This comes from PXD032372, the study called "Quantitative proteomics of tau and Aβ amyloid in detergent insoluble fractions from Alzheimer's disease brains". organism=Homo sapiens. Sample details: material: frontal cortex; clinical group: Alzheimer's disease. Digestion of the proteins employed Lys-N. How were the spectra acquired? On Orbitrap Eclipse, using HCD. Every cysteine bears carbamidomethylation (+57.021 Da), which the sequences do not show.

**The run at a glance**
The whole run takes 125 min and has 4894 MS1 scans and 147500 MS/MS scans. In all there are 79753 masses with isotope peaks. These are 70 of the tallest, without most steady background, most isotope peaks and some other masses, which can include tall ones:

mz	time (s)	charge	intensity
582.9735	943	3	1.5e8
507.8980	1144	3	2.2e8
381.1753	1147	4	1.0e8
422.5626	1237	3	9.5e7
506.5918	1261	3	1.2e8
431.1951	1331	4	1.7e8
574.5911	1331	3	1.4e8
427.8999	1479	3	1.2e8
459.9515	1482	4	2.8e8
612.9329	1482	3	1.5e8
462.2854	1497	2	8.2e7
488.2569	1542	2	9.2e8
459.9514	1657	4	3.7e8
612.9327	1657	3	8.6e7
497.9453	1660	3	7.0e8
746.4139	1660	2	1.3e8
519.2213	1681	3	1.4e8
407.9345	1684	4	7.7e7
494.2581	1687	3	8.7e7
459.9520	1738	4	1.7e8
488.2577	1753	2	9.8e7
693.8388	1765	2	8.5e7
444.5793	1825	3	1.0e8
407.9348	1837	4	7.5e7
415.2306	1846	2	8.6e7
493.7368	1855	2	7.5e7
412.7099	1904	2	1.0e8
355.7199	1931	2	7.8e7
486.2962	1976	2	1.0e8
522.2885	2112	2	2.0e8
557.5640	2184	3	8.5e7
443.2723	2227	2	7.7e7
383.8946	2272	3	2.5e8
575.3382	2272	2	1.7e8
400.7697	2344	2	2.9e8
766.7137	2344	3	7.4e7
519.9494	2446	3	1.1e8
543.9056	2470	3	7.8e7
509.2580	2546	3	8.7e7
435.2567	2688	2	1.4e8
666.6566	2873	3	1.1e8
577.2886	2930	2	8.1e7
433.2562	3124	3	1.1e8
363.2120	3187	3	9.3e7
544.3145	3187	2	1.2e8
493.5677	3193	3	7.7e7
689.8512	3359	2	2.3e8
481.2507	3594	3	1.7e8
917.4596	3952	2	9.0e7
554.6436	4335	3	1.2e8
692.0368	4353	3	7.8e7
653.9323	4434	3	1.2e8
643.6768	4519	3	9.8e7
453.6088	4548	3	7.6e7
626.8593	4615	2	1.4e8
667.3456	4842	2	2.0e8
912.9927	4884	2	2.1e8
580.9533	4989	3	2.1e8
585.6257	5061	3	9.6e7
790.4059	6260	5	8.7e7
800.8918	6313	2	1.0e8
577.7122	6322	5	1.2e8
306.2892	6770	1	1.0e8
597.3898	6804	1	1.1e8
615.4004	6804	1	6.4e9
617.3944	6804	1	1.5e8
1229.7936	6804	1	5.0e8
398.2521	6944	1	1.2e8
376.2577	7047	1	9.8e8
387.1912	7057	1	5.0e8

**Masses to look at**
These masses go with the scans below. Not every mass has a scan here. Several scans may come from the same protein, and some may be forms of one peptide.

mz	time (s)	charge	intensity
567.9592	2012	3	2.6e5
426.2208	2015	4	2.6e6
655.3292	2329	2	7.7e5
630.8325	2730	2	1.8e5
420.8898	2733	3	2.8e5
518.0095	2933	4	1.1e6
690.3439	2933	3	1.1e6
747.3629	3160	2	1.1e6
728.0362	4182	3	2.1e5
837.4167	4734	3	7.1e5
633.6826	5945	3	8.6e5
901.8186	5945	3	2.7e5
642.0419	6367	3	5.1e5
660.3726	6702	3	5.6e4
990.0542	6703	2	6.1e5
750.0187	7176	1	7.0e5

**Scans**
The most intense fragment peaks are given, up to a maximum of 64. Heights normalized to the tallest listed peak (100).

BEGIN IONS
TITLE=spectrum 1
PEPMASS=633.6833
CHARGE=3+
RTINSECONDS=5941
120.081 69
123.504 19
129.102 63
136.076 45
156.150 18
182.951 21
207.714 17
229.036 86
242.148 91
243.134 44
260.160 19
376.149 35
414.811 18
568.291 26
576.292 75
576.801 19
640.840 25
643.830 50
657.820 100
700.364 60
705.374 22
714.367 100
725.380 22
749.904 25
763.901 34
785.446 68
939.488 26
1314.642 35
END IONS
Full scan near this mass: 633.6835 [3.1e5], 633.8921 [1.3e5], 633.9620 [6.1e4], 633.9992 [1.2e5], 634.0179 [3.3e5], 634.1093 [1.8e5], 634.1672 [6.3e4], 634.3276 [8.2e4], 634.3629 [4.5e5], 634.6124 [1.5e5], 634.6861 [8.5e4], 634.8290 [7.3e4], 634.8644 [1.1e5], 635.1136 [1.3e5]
Interpreted peaks: 120.08 immonium F, 136.08 immonium Y, 242.15 y2-H2O, 243.13 y2-NH3, 260.16 y2, 376.15 internal-PDY, 576.29 b10^2, 657.82 b11^2, 714.37 b12^2, 763.90 b13^2, 939.49 b8, 1314.64 b11
Possible identities:
- KTTRFASFPDYLVIQI (90%)

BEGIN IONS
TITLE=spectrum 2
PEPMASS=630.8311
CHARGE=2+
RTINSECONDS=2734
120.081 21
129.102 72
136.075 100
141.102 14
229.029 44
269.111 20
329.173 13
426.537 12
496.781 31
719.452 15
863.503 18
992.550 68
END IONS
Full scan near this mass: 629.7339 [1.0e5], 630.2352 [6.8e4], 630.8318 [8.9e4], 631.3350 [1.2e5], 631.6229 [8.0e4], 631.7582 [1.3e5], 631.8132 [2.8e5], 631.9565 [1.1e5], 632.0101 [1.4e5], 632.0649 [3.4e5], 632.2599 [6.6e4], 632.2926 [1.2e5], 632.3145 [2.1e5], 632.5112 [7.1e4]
Interpreted peaks: 136.08 immonium Y, 269.11 y2, 496.78 b10^2, 719.45 b7, 863.50 b9, 992.55 b10
Possible identities:
- KLGHGLLSGEYS (90%)

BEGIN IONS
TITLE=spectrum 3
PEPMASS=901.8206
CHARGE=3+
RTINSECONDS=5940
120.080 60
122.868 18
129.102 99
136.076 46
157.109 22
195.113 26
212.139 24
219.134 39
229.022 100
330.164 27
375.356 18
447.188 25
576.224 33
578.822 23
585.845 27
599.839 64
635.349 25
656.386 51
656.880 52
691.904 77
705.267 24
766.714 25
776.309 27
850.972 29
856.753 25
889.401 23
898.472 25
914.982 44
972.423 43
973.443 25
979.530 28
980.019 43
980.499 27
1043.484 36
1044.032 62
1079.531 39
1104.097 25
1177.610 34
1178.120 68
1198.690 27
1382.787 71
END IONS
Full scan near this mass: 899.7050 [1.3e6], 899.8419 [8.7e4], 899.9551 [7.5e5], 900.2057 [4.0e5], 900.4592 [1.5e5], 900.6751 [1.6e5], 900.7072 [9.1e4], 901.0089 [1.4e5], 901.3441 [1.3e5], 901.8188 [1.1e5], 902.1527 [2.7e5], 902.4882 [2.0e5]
Interpreted peaks: 136.08 immonium Y, 219.13 y2, 447.19 internal-PGYE, 599.84 b11^2, 656.39 b12^2, 691.90 b13^2, 705.27 internal-PGYEEE, 914.98 b17^2, 979.53 b18^2, 1044.03 b19^2, 1177.61 b22-H2O^2, 1178.12 b22-NH3^2, 1198.69 b11, 1382.79 b13
Possible identities:
- KIISREVSDGIIAPGYEEEALTILS (90%)

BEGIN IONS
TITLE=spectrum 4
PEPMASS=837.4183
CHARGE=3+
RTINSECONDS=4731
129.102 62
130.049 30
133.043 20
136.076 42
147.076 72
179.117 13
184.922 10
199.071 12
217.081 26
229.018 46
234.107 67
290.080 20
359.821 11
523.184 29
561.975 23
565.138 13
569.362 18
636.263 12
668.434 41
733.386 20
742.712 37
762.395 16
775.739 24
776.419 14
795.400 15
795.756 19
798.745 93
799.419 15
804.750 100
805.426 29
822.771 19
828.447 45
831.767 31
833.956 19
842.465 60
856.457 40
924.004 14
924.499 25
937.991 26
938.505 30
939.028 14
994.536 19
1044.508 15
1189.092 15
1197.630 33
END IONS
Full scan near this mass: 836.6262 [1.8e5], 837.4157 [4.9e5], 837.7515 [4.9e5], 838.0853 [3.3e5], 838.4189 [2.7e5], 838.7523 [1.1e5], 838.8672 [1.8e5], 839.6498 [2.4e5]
Interpreted peaks: 130.05 y1-NH3, 133.04 immonium C(cam), 136.08 immonium Y, 147.08 y1, 217.08 y2-NH3, 234.11 y2, 523.18 y4, 569.36 b5, 636.26 y5, 668.43 b6, 856.46 b17^2, 937.99 b18^2, 994.54 b19^2
Possible identities:
- KIIDVVKTGIEQGSDAGYLCESQ (90%)

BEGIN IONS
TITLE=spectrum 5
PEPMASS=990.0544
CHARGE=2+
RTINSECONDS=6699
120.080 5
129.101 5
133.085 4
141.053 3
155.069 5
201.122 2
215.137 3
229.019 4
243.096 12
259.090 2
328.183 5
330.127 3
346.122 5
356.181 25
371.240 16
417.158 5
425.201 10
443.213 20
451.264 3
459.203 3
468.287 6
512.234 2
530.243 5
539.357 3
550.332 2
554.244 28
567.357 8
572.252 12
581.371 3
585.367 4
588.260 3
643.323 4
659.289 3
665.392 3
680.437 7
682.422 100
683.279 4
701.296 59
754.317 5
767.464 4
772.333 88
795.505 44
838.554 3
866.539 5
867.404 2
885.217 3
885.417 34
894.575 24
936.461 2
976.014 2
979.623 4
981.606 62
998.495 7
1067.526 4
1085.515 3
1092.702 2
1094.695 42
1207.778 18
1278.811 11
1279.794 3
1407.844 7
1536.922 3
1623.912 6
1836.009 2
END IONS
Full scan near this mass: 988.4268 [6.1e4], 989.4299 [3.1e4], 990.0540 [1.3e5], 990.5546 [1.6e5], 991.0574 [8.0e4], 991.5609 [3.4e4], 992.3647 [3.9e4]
Interpreted peaks: 201.12 internal-LS, 215.14 y2, 243.10 b2, 259.09 internal-EE, 328.18 a3, 330.13 internal-EEA, 346.12 internal-SEE, 356.18 b3, 371.24 y3, 417.16 internal-SEEA, 425.20 b4-H2O, 443.21 b4, 554.24 b5-H2O, 567.36 y5-H2O, 572.25 b5, 585.37 y5, 665.39 y6-NH3, 682.42 y6, 683.28 b6-H2O, 701.30 b6, 754.32 b7-H2O, 772.33 b7, 795.51 y7, 867.40 b8-H2O, 885.42 b8, 894.58 y8, 981.61 y9, 998.50 b9, 1067.53 b10-H2O, 1085.52 b10, 1094.70 y10, 1207.78 y11, 1278.81 y12, 1407.84 y13, 1623.91 y15
Possible identities:
- [+42.0106]-AELSEEALLSVLPTIRVP (99%)

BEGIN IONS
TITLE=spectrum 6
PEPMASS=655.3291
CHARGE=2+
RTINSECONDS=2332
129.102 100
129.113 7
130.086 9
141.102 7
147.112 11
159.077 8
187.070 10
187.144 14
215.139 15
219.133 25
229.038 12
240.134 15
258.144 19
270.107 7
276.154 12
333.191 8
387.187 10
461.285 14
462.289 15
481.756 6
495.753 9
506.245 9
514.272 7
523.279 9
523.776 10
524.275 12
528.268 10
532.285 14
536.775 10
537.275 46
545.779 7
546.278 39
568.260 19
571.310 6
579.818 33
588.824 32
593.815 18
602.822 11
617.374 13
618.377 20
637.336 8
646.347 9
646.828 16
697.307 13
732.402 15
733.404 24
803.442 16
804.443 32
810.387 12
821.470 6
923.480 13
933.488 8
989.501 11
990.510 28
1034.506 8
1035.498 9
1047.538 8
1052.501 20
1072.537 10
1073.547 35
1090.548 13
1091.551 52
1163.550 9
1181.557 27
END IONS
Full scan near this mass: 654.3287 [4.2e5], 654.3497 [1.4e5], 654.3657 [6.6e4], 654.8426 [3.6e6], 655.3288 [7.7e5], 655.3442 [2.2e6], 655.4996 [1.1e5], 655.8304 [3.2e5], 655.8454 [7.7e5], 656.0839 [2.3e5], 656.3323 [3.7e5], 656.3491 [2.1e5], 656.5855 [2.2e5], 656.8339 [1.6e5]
Interpreted peaks: 129.10 y1-H2O, 130.09 y1-NH3, 147.11 y1, 240.13 b2-H2O, 258.14 b2, 276.15 y2, 387.19 b3, 568.26 y4, 697.31 y5, 810.39 y6, 923.48 y7, 1034.51 b8, 1035.50 y8-NH3, 1052.50 y8, 1163.55 b9, 1181.56 y9
Possible identities:
- KEELLEYEEK (99%)
Probable co-eluting peptide: KGFKGVDAQGTLS/2 at m/z 654.35, with 219.13 y2, 333.19 b3, 461.29 b4, 617.37 b6, 732.40 b7, 803.44 b8

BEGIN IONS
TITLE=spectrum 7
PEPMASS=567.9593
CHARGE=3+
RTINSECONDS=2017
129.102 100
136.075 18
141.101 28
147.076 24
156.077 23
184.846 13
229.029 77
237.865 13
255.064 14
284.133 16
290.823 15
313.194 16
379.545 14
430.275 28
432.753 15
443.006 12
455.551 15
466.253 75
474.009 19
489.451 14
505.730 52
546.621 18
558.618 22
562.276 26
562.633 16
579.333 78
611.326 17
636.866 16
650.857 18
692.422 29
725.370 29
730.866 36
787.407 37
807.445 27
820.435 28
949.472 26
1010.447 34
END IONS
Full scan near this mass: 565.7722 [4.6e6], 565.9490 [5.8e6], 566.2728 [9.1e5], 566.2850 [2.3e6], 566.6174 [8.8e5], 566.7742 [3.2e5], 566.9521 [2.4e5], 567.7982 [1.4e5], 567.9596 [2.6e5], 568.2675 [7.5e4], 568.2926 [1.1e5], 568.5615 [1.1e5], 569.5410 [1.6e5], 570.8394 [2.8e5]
Interpreted peaks: 466.25 y4, 505.73 b9^2, 562.28 b10^2, 579.33 y5, 692.42 y6, 725.37 b13^2, 807.45 y7, 1010.45 b9
Possible identities:
- KDLHDANTDLIGRHP (90%)

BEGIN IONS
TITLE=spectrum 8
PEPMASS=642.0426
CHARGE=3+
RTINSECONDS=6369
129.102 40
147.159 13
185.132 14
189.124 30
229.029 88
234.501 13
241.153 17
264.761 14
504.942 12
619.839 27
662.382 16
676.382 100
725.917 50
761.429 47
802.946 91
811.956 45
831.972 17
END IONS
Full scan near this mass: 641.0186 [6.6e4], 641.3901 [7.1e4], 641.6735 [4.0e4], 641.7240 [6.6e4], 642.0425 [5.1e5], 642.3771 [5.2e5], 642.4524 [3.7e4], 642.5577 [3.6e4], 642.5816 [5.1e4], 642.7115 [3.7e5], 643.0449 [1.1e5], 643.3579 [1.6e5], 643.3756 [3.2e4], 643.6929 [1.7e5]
Interpreted peaks: 189.12 y2, 619.84 b11^2, 676.38 b12^2, 725.92 b13^2, 761.43 b14^2, 802.95 b15-H2O^2, 811.96 b15^2
Possible identities:
- KDLPESALRDLIVATIAV (90%)

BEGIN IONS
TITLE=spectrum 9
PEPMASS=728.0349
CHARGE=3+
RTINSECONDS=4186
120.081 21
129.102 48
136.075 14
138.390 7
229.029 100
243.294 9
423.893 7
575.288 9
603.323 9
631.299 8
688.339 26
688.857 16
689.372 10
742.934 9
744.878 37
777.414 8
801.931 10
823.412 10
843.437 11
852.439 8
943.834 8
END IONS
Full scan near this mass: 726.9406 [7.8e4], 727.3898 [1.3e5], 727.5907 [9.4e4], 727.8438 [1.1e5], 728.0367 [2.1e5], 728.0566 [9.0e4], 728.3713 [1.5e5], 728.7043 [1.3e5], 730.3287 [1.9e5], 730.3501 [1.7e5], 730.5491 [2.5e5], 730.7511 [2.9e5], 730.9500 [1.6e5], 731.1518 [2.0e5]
Interpreted peaks: 120.08 immonium F, 575.29 b11^2, 688.34 b13^2, 744.88 b14^2, 843.44 b16-NH3^2
Possible identities:
- KVFGERFGGGNPELLTQM[+15.9949]VS (60%)

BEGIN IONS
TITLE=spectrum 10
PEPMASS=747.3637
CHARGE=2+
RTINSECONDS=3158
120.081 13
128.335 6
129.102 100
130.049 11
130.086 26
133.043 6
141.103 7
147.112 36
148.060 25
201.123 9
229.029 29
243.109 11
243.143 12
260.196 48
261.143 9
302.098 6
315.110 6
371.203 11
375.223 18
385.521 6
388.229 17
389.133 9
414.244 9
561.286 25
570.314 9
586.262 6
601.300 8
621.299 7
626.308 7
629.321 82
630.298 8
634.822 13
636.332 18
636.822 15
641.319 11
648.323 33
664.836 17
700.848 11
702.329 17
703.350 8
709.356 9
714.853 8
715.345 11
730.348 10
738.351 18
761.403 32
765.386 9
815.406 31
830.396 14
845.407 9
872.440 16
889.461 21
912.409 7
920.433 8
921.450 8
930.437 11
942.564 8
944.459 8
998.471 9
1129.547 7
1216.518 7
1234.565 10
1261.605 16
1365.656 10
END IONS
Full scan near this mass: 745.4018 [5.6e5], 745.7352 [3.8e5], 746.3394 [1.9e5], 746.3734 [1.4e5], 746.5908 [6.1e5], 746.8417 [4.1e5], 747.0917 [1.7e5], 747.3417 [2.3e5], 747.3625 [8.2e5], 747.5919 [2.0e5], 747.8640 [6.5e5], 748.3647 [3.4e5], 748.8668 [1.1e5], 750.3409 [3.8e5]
Interpreted peaks: -
Possible identities: no confident match

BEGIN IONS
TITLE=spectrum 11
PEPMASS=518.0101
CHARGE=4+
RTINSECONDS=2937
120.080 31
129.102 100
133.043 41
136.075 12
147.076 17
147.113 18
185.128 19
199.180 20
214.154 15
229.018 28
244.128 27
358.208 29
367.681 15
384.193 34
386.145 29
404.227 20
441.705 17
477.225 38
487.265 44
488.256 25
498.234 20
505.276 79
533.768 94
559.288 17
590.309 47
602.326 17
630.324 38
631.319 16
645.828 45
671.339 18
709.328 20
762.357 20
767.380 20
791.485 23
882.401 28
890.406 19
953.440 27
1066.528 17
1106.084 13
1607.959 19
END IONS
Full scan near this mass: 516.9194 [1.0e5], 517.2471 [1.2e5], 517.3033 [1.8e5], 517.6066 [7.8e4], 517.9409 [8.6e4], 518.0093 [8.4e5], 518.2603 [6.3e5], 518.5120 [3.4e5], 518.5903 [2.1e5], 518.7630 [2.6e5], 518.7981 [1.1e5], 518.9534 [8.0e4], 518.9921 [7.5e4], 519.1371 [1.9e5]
Interpreted peaks: 120.08 b2-H2O^2, 129.10 y1-H2O, 133.04 immonium C(cam), 147.11 y1, 185.13 internal-LA, 244.13 y2-NH3, 358.21 y3, 384.19 y7^2, 404.23 b3, 441.71 y8^2, 477.23 y9^2, 487.27 b4-H2O, 488.26 b4-NH3, 505.28 b4, 533.77 y10^2, 559.29 y5, 590.31 y11^2, 602.33 b5, 630.32 y6, 645.83 y12-NH3^2, 762.36 b6, 767.38 y7, 882.40 y8, 890.41 b7, 953.44 y9, 1066.53 y10
Possible identities:
- KQFTPCQLLADHANSPNK (99%)

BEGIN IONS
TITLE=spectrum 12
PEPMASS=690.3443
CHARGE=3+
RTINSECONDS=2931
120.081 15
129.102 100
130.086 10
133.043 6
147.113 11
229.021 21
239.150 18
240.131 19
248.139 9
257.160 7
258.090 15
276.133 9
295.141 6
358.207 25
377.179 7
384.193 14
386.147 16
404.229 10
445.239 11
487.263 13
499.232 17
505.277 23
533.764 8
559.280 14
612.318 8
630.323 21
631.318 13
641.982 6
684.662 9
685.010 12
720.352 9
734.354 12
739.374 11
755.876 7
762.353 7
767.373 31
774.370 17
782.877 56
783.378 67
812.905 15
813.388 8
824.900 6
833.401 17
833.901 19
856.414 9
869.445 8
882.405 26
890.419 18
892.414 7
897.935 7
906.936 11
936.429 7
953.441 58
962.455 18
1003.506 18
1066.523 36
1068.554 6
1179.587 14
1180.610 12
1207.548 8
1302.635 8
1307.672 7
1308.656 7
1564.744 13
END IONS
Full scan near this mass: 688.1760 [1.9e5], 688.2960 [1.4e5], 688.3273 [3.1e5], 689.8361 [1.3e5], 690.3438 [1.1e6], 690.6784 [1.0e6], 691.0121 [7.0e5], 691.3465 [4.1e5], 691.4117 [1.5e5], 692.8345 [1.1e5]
The same neutral mass as scan 11, at another charge and at about the same time. Recurring here: scan 11's y5, y6, y7, y7^2, y8, y9, y10 and y10^2.
Interpreted peaks: 120.08 b2-H2O^2, 129.10 y1-H2O, 130.09 y1-NH3, 133.04 immonium C(cam), 147.11 y1, 239.15 b2-H2O, 240.13 b2-NH3, 248.14 internal-QF-CO, 257.16 b2, 258.09 internal-PC, 276.13 internal-QF, 358.21 y3, 377.18 internal-QFT, 384.19 y7^2, 386.15 internal-PCQ, 404.23 b3, 445.24 y4, 487.26 b4-H2O, 499.23 internal-PCQL, 505.28 b4, 533.76 y10^2, 559.28 y5, 612.32 y6-H2O, 630.32 y6, 684.66 prec-NH3^3, 720.35 b12^2, 734.35 y13^2, 755.88 b13^2, 762.35 b6, 767.37 y7, 774.37 y14-NH3^2, 782.88 y14^2, 783.38 y14^2 iso1, 812.91 b14^2, 824.90 y15-NH3^2, 833.40 y15^2, 833.90 y15^2 iso1, 856.41 b15^2, 882.41 y8, 890.42 b7, 897.94 y16-H2O^2, 906.94 y16^2, 936.43 y9-NH3, 953.44 y9, 962.46 y17-NH3^2, 1003.51 b8, 1066.52 y10, 1302.64 b11, 1307.67 y12, 1564.74 y14
Possible identities:
- KQFTPCQLLADHANSPNK (99%)

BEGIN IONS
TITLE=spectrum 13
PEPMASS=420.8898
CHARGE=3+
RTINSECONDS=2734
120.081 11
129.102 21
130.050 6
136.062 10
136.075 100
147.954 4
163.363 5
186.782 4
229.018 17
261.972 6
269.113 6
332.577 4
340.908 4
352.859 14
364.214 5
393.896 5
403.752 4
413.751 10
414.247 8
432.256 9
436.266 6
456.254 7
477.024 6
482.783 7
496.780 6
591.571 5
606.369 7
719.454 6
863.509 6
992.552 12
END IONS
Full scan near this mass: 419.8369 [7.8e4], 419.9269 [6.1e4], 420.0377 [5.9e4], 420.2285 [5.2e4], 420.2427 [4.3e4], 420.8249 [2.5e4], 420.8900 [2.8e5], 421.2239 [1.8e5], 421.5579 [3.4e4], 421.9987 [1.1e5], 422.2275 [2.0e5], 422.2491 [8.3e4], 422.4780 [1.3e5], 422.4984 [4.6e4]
Same neutral mass as scan 2, at another charge and at about the same time. Recurring here: that scan's b7, b9, b10, b10^2 and y2.
Interpreted peaks: 136.08 immonium Y, 269.11 y2, 403.75 b8^2, 432.26 b9^2, 436.27 b4, 496.78 b10^2, 606.37 b6, 719.45 b7, 863.51 b9, 992.55 b10
Possible identities:
- KLGHGLLSGEYS (99%)

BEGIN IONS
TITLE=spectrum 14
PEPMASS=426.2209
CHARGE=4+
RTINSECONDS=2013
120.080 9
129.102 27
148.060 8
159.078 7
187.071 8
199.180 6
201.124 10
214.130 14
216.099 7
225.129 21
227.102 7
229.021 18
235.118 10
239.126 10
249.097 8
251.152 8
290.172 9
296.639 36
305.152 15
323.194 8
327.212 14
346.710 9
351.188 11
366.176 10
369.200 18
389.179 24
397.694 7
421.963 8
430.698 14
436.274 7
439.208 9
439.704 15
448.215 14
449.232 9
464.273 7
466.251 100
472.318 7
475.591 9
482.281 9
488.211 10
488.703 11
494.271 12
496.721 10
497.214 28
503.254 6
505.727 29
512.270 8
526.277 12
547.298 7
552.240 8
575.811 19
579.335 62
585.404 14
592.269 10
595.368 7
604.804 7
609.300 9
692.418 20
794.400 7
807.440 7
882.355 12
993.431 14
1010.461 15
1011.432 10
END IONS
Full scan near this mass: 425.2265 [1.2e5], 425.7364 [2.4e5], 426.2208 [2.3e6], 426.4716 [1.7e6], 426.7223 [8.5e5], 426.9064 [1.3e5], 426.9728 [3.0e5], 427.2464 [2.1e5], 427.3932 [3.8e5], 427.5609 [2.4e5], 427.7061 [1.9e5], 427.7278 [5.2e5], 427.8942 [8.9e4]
The same neutral mass as scan 7, in a different charge state and at about the same time. Shared peaks include that scan's b9, b9^2, y4, y5, y6 and y7.
Interpreted peaks: 159.08 internal-DA-CO, 187.07 internal-DA, 214.13 internal-GR, 216.10 internal-NT, 227.10 b2-NH3, 235.12 y2-H2O, 239.13 b4-NH3^2, 251.15 internal-LH, 290.17 y5^2, 296.64 b5-NH3^2, 305.15 b5^2, 327.21 internal-IGR, 346.71 y6^2, 351.19 internal-GRH, 366.18 internal-DLH, 389.18 b7-NH3^2, 397.69 b7^2, 421.96 prec-NH3^4, 439.21 b8-H2O^2, 439.70 b8-NH3^2, 448.22 b8^2, 449.23 y12^3, 464.27 internal-IGRH, 466.25 y4, 494.27 b4, 496.72 b9-H2O^2, 497.21 b9-NH3^2, 503.25 y9-NH3^2, 505.73 b9^2, 547.30 y10^2, 579.34 y5, 592.27 b5-NH3, 604.80 y11^2, 609.30 b5, 692.42 y6, 807.44 y7, 993.43 b9-NH3, 1010.46 b9
Possible identities:
- KDLHDANTDLIGRHP (99%)

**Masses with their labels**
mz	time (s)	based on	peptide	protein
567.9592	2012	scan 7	KDLHDANTDLIGRHP	SLC16A1
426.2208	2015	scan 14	KDLHDANTDLIGRHP	SLC16A1
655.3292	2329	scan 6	KEELLEYEEK	USP5
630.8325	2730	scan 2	KLGHGLLSGEYS	USP5
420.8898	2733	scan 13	KLGHGLLSGEYS	USP5
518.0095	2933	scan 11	KQFTPCQLLADHANSPNK	HADHA
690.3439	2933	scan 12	KQFTPCQLLADHANSPNK	HADHA
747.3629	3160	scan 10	not assigned	-
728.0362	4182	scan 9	KVFGERFGGGNPELLTQM[+15.9949]VS (uncertain)	HADHA, if the peptide is right
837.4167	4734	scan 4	KIIDVVKTGIEQGSDAGYLCESQ	HADHA
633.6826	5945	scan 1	KTTRFASFPDYLVIQI	USP5
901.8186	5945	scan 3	KIISREVSDGIIAPGYEEEALTILS	ATIC
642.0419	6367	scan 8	KDLPESALRDLIVATIAV	ATIC
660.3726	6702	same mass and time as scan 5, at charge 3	[+42.0106]-AELSEEALLSVLPTIRVP	USP5
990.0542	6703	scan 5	[+42.0106]-AELSEEALLSVLPTIRVP	USP5
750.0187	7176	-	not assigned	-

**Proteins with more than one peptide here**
- Scans 1, 2, 5, 6 and 13: 4 peptides of Ubiquitin carboxyl-terminal hydrolase 5 (USP5, P45974). These scans cover residues 2-19, 379-390, 499-508 and 558-573 of its 858 residues.
- Scans 3 and 8: 2 peptides of Bifunctional purine biosynthesis protein ATIC (ATIC, P31939). These scans cover residues 331-355 and 408-425 of its 592 residues.
- Scans 4, 11 and 12: 2 peptides of Trifunctional enzyme subunit alpha, mitochondrial (HADHA, P40939). These scans cover residues 303-325 and 742-759 of its 763 residues. Scan 9 may belong here too.